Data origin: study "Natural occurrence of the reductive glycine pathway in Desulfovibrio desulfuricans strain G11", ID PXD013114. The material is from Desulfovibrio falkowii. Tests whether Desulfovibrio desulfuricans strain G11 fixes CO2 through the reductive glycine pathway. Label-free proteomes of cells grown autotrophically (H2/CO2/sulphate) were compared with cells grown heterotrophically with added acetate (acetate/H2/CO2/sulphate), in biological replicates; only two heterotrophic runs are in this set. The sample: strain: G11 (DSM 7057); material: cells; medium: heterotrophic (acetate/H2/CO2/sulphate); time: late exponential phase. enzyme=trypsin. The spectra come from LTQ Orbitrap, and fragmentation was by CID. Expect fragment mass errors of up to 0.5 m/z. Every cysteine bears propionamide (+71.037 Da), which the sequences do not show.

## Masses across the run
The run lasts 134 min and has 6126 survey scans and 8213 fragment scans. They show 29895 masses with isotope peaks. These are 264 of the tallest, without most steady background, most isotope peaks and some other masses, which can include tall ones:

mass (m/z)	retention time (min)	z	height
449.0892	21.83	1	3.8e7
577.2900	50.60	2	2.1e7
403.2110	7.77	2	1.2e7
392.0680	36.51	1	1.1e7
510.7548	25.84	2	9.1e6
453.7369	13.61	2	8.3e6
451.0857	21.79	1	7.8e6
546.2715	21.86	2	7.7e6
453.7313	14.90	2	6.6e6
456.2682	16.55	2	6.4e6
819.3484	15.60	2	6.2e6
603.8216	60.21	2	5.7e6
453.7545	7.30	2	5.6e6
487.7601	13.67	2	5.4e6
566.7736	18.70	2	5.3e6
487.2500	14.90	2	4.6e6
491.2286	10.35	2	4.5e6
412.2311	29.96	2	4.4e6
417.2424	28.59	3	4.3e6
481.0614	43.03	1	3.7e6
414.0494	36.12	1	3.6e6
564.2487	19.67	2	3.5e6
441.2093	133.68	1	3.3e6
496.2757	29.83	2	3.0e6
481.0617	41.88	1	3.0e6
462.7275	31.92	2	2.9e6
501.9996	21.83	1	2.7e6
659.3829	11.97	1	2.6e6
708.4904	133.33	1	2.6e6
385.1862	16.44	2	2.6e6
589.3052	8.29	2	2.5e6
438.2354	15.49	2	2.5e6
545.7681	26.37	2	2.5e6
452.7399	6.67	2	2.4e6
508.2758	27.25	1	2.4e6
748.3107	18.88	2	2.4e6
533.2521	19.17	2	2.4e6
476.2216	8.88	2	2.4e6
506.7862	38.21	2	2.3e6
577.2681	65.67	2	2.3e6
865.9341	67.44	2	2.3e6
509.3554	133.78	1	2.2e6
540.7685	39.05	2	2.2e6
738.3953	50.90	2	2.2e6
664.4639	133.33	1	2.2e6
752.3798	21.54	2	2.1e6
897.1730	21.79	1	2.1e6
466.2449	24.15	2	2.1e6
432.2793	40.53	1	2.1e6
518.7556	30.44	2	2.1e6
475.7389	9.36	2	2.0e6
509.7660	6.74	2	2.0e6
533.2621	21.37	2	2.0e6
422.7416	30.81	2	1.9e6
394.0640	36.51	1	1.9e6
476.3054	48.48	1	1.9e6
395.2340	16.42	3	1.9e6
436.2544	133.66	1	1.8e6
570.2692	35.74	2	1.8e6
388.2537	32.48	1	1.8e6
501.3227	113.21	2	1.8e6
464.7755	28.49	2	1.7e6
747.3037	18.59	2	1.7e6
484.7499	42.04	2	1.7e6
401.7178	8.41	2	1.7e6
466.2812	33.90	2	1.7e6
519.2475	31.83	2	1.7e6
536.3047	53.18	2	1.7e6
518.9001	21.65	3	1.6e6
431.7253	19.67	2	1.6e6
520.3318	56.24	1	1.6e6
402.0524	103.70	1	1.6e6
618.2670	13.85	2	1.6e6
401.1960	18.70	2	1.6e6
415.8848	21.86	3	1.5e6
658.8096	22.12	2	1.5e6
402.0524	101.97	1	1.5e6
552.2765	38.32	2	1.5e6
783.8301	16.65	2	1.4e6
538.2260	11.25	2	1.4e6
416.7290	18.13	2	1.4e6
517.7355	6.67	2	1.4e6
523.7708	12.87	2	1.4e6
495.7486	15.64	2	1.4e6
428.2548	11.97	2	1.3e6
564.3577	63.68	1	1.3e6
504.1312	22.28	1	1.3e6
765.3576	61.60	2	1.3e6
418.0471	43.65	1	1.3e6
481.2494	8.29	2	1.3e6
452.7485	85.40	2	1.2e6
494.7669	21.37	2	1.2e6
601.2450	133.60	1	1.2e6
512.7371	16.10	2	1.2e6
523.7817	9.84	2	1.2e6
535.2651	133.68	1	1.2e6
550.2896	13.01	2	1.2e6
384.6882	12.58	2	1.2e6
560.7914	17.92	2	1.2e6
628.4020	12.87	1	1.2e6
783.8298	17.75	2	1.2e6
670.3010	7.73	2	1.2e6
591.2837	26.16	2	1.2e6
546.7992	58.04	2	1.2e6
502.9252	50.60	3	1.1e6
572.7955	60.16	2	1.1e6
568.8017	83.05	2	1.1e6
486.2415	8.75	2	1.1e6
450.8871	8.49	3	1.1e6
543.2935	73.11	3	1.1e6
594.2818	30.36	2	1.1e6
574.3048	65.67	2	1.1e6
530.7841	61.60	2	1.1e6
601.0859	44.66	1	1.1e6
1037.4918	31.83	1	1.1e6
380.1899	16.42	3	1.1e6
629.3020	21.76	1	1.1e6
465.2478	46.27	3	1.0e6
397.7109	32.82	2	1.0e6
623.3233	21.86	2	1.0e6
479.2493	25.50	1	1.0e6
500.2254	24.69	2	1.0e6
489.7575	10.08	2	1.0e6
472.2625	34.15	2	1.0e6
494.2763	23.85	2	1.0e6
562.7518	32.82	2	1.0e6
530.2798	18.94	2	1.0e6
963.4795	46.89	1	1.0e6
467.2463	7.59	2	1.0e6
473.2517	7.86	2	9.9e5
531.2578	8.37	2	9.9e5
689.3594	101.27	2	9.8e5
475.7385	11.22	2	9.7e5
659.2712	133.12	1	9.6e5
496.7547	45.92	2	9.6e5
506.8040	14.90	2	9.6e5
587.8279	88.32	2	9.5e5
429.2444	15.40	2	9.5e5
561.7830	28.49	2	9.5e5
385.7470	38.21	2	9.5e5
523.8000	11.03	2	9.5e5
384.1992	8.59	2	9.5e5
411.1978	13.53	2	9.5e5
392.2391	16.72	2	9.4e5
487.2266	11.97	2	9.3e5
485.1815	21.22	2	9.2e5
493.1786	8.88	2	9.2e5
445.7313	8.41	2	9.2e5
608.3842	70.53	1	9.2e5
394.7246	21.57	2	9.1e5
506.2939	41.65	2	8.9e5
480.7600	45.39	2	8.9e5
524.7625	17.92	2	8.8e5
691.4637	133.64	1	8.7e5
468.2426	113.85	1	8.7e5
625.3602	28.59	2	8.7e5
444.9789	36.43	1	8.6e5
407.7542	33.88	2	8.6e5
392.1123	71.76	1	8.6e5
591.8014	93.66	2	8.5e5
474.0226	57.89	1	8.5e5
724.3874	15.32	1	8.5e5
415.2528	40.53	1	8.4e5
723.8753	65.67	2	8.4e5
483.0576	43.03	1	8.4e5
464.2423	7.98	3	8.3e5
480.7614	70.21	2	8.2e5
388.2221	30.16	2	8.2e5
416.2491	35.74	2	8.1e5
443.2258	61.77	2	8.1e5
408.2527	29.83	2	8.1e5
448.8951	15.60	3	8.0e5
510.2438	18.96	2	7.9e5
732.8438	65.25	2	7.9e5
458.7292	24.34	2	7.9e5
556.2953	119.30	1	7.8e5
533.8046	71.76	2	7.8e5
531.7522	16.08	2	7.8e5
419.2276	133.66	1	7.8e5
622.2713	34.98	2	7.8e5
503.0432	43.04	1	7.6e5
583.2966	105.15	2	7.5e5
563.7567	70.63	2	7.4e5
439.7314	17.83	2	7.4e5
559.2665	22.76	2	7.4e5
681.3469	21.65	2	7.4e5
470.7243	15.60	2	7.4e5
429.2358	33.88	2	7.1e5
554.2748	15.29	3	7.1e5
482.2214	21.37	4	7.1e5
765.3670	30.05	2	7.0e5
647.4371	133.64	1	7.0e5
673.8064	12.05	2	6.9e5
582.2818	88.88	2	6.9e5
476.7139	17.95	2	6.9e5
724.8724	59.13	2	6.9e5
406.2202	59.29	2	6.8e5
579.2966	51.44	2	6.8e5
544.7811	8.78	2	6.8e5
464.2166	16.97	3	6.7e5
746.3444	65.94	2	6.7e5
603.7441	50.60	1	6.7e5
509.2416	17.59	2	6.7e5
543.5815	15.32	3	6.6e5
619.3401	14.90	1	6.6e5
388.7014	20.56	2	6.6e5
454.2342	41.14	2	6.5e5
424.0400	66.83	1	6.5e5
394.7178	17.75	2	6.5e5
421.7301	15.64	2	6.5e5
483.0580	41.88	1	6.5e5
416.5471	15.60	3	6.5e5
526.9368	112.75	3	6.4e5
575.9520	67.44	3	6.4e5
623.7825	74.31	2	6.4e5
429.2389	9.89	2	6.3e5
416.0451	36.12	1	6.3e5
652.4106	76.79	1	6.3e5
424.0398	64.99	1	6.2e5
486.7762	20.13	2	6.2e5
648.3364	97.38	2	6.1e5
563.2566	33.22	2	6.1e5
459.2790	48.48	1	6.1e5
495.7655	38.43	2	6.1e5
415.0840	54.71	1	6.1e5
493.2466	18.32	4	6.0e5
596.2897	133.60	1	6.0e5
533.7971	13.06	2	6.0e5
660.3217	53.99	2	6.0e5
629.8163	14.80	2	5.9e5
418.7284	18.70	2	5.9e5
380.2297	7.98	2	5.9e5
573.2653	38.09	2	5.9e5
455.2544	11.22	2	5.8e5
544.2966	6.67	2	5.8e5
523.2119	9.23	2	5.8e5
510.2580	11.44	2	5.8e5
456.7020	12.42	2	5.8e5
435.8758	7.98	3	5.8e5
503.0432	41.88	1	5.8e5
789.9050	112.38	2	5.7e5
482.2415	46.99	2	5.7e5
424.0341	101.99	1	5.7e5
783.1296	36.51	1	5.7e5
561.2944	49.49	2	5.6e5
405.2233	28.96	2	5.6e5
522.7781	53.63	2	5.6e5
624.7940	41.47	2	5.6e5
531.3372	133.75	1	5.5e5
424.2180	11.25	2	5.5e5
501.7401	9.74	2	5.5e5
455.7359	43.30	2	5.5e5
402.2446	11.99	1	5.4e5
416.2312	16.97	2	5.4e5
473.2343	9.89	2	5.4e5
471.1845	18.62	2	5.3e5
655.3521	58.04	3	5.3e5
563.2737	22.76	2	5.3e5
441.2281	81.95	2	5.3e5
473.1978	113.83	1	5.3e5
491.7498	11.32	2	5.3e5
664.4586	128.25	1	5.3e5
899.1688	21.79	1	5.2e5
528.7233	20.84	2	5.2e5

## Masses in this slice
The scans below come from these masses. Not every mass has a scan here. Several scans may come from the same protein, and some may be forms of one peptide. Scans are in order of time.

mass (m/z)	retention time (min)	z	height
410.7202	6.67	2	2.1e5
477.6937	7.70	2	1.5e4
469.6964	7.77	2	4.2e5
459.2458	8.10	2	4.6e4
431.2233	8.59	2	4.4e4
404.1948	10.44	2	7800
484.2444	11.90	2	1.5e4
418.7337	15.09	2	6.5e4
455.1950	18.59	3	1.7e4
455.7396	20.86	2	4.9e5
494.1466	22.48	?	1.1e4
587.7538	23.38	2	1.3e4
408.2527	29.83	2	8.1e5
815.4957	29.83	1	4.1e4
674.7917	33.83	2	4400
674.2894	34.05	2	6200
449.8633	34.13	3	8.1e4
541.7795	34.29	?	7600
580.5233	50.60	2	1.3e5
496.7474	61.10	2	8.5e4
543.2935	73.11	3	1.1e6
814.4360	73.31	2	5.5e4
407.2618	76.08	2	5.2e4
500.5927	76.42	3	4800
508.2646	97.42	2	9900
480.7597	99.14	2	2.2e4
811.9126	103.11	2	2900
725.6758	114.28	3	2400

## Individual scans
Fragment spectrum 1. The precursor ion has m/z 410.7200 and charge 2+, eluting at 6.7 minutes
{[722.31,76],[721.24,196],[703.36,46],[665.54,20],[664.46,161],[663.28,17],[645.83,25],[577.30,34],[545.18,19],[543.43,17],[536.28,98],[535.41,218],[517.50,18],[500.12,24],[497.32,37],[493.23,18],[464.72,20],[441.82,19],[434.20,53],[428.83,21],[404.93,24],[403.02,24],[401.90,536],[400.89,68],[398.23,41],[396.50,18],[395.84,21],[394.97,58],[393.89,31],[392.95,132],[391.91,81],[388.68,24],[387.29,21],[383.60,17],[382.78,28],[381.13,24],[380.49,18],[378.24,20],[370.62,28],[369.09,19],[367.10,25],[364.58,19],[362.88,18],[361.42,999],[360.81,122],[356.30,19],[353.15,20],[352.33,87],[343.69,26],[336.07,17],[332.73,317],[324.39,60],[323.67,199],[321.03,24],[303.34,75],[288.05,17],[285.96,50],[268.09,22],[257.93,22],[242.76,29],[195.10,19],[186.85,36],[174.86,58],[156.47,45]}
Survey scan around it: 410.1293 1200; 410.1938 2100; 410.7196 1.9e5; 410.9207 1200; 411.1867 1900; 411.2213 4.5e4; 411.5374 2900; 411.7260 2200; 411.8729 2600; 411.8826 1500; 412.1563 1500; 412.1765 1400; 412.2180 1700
Best match: VGETMKR
Confidence: high
Peaks accounted for: 303.34 -> y2, 323.67 -> b6++ or y5-H2O++, 332.73 -> y5++, 352.33 -> y6-H2O++, 361.42 -> y6++, 387.29 -> b4, 401.90 -> parent-H2O++, 434.20 -> y3, 500.12 -> b5-H2O, 535.41 -> y4, 536.28 -> y4 13C, 664.46 -> y5, 665.54 -> y5 13C, 703.36 -> y6-H2O, 721.24 -> y6, 722.31 -> y6 13C

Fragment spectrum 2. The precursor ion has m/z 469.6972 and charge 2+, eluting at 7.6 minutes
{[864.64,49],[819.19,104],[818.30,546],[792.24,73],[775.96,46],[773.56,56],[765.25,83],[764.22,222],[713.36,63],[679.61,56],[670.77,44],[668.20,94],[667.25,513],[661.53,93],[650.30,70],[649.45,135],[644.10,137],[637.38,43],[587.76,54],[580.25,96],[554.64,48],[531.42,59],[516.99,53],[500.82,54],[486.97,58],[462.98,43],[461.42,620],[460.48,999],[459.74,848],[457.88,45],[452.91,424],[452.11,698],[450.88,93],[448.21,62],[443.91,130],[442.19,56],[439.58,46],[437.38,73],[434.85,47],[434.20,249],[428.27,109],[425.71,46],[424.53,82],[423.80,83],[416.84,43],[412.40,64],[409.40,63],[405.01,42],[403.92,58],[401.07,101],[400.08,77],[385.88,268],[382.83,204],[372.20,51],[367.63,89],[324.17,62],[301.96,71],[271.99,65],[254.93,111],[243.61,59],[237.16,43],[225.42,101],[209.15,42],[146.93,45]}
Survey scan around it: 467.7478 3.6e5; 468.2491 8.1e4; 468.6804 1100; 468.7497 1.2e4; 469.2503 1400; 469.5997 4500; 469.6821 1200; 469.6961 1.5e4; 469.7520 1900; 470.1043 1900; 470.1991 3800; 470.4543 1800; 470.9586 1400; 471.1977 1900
Best match: CPSQCMK
Confidence: high
Peaks accounted for: 271.99 -> b2, 382.83 -> y6++, 434.20 -> y3-H2O, 452.11 -> y3, 460.48 -> parent-H2O++, 580.25 -> y4, 644.10 -> b5-NH3, 667.25 -> y5, 668.20 -> y5 13C, 764.22 -> y6, 765.25 -> y6 13C, 792.24 -> b6

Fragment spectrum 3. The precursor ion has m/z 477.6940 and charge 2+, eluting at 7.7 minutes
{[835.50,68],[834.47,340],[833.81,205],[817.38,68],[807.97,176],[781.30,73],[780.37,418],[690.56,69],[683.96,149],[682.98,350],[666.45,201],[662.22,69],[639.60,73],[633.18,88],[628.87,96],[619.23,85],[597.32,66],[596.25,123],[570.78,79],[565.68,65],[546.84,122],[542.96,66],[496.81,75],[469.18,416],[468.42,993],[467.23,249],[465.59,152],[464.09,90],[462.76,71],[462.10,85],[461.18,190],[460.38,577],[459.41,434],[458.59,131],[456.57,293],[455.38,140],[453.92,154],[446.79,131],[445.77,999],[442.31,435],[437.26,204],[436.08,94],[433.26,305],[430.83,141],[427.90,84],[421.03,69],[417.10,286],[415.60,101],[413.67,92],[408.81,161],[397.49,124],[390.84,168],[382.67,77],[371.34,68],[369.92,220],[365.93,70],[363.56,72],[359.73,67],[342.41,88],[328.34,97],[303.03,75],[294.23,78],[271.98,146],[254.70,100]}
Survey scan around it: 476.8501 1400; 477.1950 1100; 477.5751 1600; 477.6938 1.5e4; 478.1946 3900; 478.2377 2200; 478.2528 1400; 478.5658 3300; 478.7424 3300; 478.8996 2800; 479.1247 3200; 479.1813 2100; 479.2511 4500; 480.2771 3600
Against scan 2, this peptide measures about 15.99 Da heavier. The peaks in common include that scan's b2. Moved by the same mass, divided by the ion's charge: that scan's y4 to 596.25, y5 to 682.98, y6 to 780.37, y6++ to 390.84.
Best match: CPSQCM(+15.99)K
Confidence: high
Peaks accounted for: 271.98 -> b2, 294.23 -> y2, 390.84 -> y6++, 468.42 -> parent-H2O++, 596.25 -> y4, 682.98 -> y5, 683.96 -> y5 13C, 780.37 -> y6, 781.30 -> y6 13C

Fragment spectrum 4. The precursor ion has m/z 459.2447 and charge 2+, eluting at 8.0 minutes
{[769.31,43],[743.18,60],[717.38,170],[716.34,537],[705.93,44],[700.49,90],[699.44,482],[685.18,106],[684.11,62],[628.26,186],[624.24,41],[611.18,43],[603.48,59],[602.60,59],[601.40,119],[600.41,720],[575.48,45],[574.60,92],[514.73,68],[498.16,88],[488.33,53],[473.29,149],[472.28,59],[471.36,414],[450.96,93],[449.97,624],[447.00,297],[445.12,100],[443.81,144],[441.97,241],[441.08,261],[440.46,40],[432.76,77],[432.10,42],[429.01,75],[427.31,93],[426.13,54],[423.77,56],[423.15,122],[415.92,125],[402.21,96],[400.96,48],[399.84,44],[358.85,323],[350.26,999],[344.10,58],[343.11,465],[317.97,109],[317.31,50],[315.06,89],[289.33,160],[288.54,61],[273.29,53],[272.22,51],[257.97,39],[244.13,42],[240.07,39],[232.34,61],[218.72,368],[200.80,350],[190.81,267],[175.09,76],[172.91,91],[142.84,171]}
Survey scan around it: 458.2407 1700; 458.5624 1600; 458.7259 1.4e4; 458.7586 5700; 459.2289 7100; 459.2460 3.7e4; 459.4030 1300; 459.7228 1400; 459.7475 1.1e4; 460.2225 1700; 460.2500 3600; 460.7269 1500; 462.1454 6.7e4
Best match: SMVEKPAR
Confidence: high
Peaks accounted for: 175.09 -> y1, 190.81 -> a2, 218.72 -> b2, 317.97 -> b3, 343.11 -> y3, 350.26 -> y6++, 415.92 -> y7++, 429.01 -> b4-H2O, 447.00 -> b4, 449.97 -> parent-H2O++, 471.36 -> y4, 472.28 -> y4 13C, 600.41 -> y5, 601.40 -> y5 13C, 699.44 -> y6, 700.49 -> y6 13C, 743.18 -> b7

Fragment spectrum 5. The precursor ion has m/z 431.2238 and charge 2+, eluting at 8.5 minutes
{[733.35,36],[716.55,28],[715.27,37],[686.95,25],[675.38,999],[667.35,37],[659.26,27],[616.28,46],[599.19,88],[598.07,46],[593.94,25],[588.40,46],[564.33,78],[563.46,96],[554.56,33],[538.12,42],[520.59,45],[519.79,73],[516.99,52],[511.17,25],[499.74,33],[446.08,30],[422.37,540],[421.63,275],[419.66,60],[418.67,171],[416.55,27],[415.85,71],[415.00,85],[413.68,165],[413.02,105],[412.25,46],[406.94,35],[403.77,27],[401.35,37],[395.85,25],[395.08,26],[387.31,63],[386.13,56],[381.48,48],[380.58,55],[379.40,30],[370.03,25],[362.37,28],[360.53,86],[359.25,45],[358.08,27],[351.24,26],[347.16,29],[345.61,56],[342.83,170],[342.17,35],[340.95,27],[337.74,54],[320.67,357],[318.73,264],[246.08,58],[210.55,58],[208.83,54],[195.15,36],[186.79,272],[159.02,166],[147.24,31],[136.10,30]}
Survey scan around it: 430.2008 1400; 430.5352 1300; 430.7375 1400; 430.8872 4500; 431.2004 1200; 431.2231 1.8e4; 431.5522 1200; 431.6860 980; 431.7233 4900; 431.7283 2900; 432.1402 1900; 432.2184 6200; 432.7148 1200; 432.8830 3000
Best match: SVSNEVAR
Confidence: high
Peaks accounted for: 159.02 -> a2, 422.37 -> parent-H2O++, 599.19 -> b6-NH3, 616.28 -> b6, 675.38 -> y6

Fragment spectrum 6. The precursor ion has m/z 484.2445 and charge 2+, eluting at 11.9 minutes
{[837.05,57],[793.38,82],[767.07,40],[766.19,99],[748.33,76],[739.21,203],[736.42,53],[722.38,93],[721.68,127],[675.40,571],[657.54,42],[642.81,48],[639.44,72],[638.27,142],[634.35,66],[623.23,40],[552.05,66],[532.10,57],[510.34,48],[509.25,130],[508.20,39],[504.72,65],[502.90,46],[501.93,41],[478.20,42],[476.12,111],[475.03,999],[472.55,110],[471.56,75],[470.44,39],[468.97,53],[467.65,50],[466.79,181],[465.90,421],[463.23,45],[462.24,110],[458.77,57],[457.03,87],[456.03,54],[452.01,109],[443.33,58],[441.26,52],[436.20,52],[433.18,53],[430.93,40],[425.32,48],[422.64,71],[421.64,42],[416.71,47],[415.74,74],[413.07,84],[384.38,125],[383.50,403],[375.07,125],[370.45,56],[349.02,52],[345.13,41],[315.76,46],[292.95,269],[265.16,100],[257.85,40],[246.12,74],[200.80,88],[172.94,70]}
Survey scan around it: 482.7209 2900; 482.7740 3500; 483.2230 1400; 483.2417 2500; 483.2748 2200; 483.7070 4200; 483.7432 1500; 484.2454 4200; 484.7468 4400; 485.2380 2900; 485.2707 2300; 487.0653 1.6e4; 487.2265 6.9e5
Best match: YESTAAVAR
Confidence: high
Peaks accounted for: 246.12 -> y2, 265.16 -> a2, 292.95 -> b2, 345.13 -> y3, 475.03 -> parent-H2O++, 623.23 -> b6, 675.40 -> y7, 722.38 -> b7, 793.38 -> b8

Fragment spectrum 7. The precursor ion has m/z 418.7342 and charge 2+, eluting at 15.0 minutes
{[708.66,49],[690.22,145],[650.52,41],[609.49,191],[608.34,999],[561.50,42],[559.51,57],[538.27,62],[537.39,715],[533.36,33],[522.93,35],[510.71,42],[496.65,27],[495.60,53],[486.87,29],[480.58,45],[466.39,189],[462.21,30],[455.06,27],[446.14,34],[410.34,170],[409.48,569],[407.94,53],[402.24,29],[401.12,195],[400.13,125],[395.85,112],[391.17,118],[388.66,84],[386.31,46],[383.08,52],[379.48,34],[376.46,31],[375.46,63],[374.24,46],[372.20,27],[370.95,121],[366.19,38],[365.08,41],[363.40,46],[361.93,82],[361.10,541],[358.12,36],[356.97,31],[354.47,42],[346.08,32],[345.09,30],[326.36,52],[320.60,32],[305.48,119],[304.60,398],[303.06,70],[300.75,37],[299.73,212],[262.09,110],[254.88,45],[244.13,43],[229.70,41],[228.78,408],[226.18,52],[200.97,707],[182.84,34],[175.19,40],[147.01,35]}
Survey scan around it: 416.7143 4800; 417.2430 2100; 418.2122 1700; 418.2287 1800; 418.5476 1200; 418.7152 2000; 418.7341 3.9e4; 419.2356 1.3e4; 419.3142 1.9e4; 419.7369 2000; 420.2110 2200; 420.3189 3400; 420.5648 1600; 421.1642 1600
Best match: DLAAYRK
Confidence: high
Peaks accounted for: 147.01 -> y1, 200.97 -> a2, 228.78 -> b2, 303.06 -> y2, 304.60 -> y5++, 361.10 -> y6++, 370.95 -> b4, 409.48 -> parent-H2O++, 466.39 -> y3, 537.39 -> y4, 538.27 -> y4 13C, 608.34 -> y5, 609.49 -> y5 13C, 690.22 -> b6

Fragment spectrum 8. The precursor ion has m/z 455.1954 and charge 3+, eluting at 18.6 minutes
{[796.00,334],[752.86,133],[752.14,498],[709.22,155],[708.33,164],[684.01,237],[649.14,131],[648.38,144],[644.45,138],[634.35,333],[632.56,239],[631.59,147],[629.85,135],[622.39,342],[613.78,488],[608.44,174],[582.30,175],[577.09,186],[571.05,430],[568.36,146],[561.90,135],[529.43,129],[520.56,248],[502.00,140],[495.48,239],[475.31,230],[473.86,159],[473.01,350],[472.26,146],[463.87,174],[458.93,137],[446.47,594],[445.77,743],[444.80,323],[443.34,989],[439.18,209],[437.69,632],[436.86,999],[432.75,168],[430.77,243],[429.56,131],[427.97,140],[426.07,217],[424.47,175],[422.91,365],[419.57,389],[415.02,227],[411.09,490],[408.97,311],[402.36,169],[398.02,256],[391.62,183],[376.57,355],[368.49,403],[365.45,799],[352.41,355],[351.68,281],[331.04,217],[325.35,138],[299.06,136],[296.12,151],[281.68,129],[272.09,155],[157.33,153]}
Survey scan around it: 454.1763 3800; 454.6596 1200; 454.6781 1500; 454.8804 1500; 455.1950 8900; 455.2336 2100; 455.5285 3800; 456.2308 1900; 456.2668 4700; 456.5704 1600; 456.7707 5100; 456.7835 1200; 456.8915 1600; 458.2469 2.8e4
Best match: CMHCINTM(+15.99)PR
Confidence: high
Peaks accounted for: 157.33 -> y1-H2O, 402.36 -> y3-NH3, 419.57 -> y3, 422.91 -> b6++, 443.34 -> b3, 520.56 -> y4, 634.35 -> y5

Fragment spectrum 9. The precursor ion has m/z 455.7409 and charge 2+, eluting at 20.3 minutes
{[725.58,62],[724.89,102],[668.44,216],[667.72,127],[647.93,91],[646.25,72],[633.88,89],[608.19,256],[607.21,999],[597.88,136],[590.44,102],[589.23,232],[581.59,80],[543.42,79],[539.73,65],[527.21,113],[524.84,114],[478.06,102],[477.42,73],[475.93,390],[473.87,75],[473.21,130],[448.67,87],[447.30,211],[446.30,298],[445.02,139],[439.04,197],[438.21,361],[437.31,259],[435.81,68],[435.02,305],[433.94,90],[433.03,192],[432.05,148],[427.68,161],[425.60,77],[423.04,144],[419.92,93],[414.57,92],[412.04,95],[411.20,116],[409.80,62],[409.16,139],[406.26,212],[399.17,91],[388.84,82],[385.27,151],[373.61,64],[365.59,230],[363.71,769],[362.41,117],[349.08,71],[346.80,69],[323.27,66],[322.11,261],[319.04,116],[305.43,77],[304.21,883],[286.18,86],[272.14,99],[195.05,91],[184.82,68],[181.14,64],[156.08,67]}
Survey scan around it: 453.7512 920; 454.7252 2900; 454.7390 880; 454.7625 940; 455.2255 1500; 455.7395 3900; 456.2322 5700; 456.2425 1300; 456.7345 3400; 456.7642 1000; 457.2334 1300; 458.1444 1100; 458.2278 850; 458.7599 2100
Best match: ALHIGDER
Confidence: high
Peaks accounted for: 304.21 -> y2, 322.11 -> b3, 363.71 -> y6++, 435.02 -> b4, 475.93 -> y4, 589.23 -> y5, 607.21 -> b6, 608.19 -> b6 13C

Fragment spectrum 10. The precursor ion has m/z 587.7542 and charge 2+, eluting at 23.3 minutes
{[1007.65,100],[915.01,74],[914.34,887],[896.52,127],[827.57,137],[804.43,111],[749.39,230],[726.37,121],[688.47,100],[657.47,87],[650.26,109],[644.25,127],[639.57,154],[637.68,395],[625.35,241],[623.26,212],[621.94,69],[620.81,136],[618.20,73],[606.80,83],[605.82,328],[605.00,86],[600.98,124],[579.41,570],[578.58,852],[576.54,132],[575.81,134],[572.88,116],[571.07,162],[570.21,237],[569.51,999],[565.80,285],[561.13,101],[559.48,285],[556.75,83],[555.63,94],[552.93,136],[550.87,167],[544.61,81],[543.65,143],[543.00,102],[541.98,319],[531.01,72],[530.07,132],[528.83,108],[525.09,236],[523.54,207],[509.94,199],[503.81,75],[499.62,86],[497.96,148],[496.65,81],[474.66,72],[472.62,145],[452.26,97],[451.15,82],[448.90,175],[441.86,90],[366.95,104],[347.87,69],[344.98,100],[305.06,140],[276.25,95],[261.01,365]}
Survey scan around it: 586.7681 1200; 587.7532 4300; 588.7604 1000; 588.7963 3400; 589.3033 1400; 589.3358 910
Best match: MESTSTSEFR
Confidence: high
Peaks accounted for: 261.01 -> b2, 305.06 -> y2-NH3, 347.87 -> b3, 451.15 -> y3, 578.58 -> parent-H2O++, 726.37 -> y6, 914.34 -> y8

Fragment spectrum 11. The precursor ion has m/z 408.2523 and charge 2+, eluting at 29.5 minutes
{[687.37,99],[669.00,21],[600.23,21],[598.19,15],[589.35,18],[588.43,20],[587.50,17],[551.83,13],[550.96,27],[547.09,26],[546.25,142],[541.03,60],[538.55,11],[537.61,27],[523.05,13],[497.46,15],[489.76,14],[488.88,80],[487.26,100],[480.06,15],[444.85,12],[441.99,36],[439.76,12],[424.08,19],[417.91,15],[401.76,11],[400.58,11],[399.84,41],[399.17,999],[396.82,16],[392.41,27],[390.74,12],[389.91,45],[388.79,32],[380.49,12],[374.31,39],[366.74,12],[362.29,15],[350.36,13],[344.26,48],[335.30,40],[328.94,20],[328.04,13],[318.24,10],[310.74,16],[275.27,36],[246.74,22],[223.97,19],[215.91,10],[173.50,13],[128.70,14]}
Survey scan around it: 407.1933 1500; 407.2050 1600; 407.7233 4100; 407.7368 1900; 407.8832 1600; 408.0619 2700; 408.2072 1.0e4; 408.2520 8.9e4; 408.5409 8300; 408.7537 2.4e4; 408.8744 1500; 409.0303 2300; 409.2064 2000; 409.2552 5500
Best match: GASILVGAK
Confidence: high
Peaks accounted for: 328.94 -> b4, 344.26 -> y7++, 399.17 -> parent-H2O++, 441.99 -> b5, 487.26 -> y5, 541.03 -> b6, 600.23 -> y6, 687.37 -> y7

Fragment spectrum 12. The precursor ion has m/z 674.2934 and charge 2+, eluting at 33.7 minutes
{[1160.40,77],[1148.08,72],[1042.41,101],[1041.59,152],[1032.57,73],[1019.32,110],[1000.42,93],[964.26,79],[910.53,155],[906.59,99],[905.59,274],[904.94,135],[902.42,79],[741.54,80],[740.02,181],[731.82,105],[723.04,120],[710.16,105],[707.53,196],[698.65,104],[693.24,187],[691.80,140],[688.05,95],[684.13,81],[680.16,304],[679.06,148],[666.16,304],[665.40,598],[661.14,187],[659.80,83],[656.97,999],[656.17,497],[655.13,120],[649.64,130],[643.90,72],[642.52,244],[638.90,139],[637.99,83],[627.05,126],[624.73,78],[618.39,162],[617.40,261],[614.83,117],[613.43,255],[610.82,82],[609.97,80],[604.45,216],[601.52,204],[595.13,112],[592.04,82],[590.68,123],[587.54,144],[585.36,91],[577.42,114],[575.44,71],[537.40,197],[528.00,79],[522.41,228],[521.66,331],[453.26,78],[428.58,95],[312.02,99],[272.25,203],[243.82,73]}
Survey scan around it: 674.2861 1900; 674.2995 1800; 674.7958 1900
Best match: CMHCINTMPR
Confidence: high
Peaks accounted for: 272.25 -> y2, 453.26 -> y7++, 521.66 -> y8++, 587.54 -> y9++ or b9++, 617.40 -> b4, 665.40 -> parent-H2O++, 905.59 -> y7, 906.59 -> y7 13C

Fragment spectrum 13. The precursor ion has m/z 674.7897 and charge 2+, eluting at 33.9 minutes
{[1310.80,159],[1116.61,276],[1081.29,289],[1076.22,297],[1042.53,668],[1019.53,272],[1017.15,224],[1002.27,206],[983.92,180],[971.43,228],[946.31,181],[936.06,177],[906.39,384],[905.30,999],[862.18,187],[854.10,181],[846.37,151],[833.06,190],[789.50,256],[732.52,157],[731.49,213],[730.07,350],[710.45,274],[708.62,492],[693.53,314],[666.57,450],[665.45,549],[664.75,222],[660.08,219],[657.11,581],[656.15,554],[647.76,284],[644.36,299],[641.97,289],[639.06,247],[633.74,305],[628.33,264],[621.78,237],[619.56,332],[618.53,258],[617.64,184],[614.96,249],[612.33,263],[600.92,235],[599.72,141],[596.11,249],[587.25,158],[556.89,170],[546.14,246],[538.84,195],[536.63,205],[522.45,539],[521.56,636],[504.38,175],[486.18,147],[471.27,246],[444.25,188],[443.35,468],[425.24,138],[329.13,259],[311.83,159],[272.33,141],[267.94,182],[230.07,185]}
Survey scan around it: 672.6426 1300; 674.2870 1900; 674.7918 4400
Best match: CMHCINTMPR as its M+1 isotope
Confidence: high
Peaks accounted for: 486.18 -> y4-H2O, 504.38 -> y4, 521.56 -> y8++, 538.84 -> b8++, 587.25 -> y9++ or b9++, 665.45 -> parent-H2O++, 730.07 -> b5, 731.49 -> y6, 905.30 -> y7, 906.39 -> y7 13C, 1042.53 -> y8, 1076.22 -> b8

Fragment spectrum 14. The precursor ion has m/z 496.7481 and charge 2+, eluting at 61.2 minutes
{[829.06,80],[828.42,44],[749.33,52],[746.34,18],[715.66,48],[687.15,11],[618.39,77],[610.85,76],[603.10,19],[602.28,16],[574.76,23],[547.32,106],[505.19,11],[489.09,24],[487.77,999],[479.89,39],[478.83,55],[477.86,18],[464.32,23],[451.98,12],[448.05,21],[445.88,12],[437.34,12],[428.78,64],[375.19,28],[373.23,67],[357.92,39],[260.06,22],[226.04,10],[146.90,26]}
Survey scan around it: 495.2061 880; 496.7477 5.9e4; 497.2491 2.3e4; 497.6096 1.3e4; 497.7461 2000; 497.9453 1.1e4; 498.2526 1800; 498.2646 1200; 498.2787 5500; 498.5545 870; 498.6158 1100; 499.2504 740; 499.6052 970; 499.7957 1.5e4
Best match: QDMACLLK
Confidence: high
Peaks accounted for: 146.90 -> y1, 226.04 -> b2-H2O, 260.06 -> y2, 357.92 -> b3-NH3, 373.23 -> y3, 487.77 -> parent-H2O++, 547.32 -> y4, 618.39 -> y5, 749.33 -> y6, 828.42 -> b7-H2O, 829.06 -> b7-NH3

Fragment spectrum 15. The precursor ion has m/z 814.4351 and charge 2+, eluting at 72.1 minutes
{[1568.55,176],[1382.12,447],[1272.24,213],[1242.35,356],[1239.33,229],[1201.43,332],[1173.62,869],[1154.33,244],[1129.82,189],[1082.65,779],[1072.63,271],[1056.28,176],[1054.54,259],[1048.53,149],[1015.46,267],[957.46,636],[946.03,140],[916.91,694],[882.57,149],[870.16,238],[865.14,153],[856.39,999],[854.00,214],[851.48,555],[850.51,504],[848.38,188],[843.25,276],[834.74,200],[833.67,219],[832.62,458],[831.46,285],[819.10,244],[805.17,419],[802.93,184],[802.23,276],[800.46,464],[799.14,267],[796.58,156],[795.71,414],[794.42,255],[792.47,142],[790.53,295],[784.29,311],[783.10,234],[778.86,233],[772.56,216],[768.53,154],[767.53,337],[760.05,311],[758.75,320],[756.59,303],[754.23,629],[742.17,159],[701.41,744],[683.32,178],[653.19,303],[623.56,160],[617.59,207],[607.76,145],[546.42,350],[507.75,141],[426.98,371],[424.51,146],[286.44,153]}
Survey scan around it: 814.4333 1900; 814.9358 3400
Best match: LLEVTDTPAAAYHVK
Confidence: high
Peaks accounted for: 546.42 -> y4, 617.59 -> y5, 701.41 -> y13++, 772.56 -> b7, 805.17 -> parent-H2O++, 851.48 -> b8-H2O, 856.39 -> y8, 957.46 -> y9, 1054.54 -> y10-H2O or a11, 1072.63 -> y10, 1082.65 -> b11, 1173.62 -> y11

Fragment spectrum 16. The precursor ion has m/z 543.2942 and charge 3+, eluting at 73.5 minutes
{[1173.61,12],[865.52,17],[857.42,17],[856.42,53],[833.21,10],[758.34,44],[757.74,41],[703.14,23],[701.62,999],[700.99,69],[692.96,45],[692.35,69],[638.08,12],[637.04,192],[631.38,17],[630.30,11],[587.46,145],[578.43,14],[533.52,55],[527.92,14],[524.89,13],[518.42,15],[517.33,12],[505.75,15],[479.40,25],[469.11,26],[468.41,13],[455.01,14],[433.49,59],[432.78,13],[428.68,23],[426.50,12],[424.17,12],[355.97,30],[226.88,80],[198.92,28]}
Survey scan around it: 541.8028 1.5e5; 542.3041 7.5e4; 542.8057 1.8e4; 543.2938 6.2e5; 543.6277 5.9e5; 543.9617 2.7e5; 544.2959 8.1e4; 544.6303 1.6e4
Best match: LLEVTDTPAAAYHVK
Confidence: high
Peaks accounted for: 198.92 -> a2, 226.88 -> b2, 355.97 -> b3, 428.68 -> y8++, 479.40 -> y9++, 587.46 -> y11++, 637.04 -> y12++, 701.62 -> y13++, 758.34 -> y14++, 856.42 -> y8, 857.42 -> y8 13C

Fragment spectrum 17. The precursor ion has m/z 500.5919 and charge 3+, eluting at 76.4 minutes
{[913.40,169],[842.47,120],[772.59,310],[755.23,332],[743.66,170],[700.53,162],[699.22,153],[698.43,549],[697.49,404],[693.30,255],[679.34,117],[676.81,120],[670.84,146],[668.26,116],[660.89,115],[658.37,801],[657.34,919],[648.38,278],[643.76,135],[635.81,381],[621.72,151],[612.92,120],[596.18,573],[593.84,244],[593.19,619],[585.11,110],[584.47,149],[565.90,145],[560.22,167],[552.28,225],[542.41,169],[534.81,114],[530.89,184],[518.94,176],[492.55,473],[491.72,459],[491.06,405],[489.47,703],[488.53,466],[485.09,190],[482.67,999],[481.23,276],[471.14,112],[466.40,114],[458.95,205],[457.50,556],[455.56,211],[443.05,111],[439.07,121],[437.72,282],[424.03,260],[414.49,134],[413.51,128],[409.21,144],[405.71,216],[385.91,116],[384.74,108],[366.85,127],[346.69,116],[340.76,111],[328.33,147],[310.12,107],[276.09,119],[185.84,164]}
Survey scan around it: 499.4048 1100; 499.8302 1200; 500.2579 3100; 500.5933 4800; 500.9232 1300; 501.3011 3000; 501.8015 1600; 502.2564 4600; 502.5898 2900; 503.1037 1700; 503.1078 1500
Best match: NAETVAAYLANHPK as its M+1 isotope
Confidence: low
Lower-ranked matches: N(+0.98)AETVAAYLANHPK (low)
Peaks accounted for, assuming the first: 457.50 -> y8++, 492.55 -> y9++, 542.41 -> y10++, 593.19 -> y11++, 657.34 -> b7 or y12++, 676.81 -> b13++, 679.34 -> y6, 842.47 -> y7, 913.40 -> y8

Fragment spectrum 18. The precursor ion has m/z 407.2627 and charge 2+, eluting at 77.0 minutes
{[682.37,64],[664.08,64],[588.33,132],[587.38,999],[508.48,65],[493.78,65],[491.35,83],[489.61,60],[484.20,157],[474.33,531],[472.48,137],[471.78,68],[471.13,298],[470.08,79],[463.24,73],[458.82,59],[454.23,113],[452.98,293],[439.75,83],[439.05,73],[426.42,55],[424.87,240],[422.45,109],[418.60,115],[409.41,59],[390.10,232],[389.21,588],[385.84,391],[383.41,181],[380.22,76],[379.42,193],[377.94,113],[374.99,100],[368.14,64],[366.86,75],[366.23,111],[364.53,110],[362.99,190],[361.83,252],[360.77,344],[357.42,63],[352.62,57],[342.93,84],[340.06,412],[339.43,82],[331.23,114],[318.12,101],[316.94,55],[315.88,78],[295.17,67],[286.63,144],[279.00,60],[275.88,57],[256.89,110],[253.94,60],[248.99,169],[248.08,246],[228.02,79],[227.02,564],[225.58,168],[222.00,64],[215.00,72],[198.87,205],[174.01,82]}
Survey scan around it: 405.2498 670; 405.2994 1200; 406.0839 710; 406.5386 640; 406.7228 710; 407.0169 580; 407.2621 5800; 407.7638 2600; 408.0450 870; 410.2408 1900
Best match: unassigned

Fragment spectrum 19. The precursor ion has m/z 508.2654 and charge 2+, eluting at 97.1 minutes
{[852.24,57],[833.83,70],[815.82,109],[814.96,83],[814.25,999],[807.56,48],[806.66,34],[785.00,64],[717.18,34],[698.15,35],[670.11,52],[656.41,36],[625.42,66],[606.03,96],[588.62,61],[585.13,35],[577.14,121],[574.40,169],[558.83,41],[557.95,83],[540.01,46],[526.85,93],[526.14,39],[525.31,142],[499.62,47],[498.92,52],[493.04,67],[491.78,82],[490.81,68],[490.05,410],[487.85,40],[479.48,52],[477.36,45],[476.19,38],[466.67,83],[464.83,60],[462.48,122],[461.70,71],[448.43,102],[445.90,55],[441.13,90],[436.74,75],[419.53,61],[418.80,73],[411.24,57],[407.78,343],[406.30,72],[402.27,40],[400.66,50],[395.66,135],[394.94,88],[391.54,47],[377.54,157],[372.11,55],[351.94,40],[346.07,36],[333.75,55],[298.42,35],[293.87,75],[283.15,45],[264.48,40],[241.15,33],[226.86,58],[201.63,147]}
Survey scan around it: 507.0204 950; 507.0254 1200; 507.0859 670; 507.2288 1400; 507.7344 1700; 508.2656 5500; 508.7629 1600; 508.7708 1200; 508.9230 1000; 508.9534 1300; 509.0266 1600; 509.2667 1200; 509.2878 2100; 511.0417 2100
Best match: SNPYIFFK
Confidence: high
Peaks accounted for: 201.63 -> b2, 293.87 -> y2, 407.78 -> y6++, 441.13 -> y3, 557.95 -> b5-NH3, 558.83 -> b5-NH3 13C, 717.18 -> y5, 814.25 -> y6, 852.24 -> b7-NH3

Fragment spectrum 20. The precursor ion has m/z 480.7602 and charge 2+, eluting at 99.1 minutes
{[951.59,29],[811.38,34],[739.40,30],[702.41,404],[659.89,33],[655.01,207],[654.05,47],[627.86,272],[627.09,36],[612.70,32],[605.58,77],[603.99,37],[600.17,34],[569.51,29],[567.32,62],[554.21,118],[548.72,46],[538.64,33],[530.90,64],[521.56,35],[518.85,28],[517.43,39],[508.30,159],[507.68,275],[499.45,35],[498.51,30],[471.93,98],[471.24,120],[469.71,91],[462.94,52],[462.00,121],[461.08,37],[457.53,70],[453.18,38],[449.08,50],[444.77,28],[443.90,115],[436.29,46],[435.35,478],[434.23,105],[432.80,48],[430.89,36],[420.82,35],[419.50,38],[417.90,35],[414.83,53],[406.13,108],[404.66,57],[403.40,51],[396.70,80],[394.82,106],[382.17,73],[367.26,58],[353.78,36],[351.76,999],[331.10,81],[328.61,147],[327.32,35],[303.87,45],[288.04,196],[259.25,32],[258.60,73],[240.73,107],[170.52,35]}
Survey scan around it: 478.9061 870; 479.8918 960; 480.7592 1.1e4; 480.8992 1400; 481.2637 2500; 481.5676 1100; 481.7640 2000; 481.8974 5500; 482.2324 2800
Best match: EEPGLFRI
Confidence: high
Peaks accounted for: 259.25 -> b2, 288.04 -> y2, 351.76 -> y6++, 435.35 -> y3, 436.29 -> y3 13C, 471.93 -> parent-H2O++, 508.30 -> b5-H2O, 702.41 -> y6, 811.38 -> b7-H2O

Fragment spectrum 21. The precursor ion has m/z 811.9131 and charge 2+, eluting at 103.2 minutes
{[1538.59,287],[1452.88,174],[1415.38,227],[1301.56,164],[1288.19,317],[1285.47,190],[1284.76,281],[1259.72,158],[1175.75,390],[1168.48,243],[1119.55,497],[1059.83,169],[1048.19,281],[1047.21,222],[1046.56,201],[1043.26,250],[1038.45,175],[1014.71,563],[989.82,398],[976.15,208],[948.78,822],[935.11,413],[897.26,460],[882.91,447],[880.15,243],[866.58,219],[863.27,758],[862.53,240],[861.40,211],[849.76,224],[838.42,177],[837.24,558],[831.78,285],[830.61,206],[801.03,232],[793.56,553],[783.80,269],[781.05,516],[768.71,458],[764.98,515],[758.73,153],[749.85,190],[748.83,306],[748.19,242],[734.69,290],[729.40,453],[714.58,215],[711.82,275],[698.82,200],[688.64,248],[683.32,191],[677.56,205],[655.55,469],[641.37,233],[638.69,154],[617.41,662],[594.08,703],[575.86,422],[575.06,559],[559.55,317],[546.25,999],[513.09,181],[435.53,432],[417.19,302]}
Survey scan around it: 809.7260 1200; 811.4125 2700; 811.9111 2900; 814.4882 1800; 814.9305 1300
Best match: YGIIEGDEVAPGVFR as its M+1 isotope
Confidence: medium
Peaks accounted for: 575.06 -> y5, 748.19 -> b7, 1046.56 -> y10, 1175.75 -> y11

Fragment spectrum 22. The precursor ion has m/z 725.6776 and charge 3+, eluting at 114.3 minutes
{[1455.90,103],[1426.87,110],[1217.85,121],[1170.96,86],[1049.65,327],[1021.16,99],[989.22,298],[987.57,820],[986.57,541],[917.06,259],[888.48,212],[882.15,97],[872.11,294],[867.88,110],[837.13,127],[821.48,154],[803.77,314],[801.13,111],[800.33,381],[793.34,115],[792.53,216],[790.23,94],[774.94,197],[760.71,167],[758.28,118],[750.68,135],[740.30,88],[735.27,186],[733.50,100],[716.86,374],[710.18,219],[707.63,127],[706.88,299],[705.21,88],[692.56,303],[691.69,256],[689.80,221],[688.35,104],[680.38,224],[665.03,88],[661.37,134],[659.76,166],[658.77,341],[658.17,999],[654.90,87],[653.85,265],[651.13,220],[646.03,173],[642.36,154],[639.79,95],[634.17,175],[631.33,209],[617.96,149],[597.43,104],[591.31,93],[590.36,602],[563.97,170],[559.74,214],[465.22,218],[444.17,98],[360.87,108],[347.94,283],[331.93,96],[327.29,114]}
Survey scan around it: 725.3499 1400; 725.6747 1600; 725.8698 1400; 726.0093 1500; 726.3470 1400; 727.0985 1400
Best match: SNPYIFFKEEEVTGGWDR as its M+1 isotope
Confidence: medium
Peaks accounted for: 444.17 -> b4-H2O, 563.97 -> b9++, 590.36 -> y5, 591.31 -> y5 13C, 658.77 -> y16+++, 692.56 -> b11++, 733.50 -> b12-H2O++, 790.23 -> y7, 800.33 -> y13++, 821.48 -> b14++

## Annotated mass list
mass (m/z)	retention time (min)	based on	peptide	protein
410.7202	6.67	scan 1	VGETMKR	Dissimilatory-type sulfite reductase subunit alpha (A0ABQ0ECI9)
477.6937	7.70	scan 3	CPSQCM(+15.99)K	Dissimilatory-type sulfite reductase subunit alpha (A0ABQ0ECI9)
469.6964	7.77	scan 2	CPSQCMK	Dissimilatory-type sulfite reductase subunit alpha (A0ABQ0ECI9)
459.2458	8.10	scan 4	SMVEKPAR	galU
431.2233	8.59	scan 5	SVSNEVAR	upp
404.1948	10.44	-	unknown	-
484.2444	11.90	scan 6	YESTAAVAR	O-acetylhomoserine aminocarboxypropyltransferase/cysteine synthase (A0ABQ0E8A3)
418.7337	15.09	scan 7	DLAAYRK	Dissimilatory-type sulfite reductase subunit alpha (A0ABQ0ECI9)
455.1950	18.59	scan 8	CMHCINTM(+15.99)PR	Dissimilatory-type sulfite reductase subunit alpha (A0ABQ0ECI9)
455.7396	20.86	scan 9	ALHIGDER	Dissimilatory-type sulfite reductase subunit alpha (A0ABQ0ECI9)
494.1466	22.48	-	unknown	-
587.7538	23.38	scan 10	MESTSTSEFR	upp
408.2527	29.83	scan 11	GASILVGAK	Dissimilatory-type sulfite reductase subunit alpha (A0ABQ0ECI9)
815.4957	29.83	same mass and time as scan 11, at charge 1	GASILVGAK	Dissimilatory-type sulfite reductase subunit alpha (A0ABQ0ECI9)
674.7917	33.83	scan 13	CMHCINTMPR as its M+1 isotope	Dissimilatory-type sulfite reductase subunit alpha (A0ABQ0ECI9)
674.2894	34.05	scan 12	CMHCINTMPR	Dissimilatory-type sulfite reductase subunit alpha (A0ABQ0ECI9)
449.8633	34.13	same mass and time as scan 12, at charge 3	CMHCINTMPR	Dissimilatory-type sulfite reductase subunit alpha (A0ABQ0ECI9)
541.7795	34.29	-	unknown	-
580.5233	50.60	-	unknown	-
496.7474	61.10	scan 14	QDMACLLK	-
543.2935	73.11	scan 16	LLEVTDTPAAAYHVK	Dissimilatory-type sulfite reductase subunit alpha (A0ABQ0ECI9)
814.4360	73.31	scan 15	LLEVTDTPAAAYHVK	Dissimilatory-type sulfite reductase subunit alpha (A0ABQ0ECI9)
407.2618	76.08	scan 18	unknown	-
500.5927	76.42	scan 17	NAETVAAYLANHPK as its M+1 isotope (uncertain)	O-acetylhomoserine aminocarboxypropyltransferase/cysteine synthase (A0ABQ0E8A3)
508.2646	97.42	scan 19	SNPYIFFK	Dissimilatory-type sulfite reductase subunit alpha (A0ABQ0ECI9)
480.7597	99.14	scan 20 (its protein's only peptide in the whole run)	EEPGLFRI	flgM (rests on one peptide)
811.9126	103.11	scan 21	YGIIEGDEVAPGVFR as its M+1 isotope (uncertain)	galU, if the peptide is right
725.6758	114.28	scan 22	SNPYIFFKEEEVTGGWDR as its M+1 isotope (uncertain)	Dissimilatory-type sulfite reductase subunit alpha (A0ABQ0ECI9), if the peptide is right

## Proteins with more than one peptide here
- Scans 1, 2, 3, 7, 8, 9, 11, 12, 13, 15, 16 and 19: 8 peptides of Dissimilatory-type sulfite reductase subunit alpha (dsrA_2, A0ABQ0ECI9). These scans cover residues 284-290, 306-332, 379-385, 391-405, 409-416 and 427-433 of its 437 residues. Scan 22 may belong here too.
- Scans 5 and 10: 2 peptides of Uracil phosphoribosyltransferase (upp, A0ABQ0E8D0). These scans cover residues 20-37 of its 208 residues.
- Scans 6 and 17: 2 peptides of O-acetylhomoserine aminocarboxypropyltransferase/cysteine synthase (Defa_13740, A0ABQ0E8A3). These scans cover residues 59-67 and 322-335 of its 448 residues.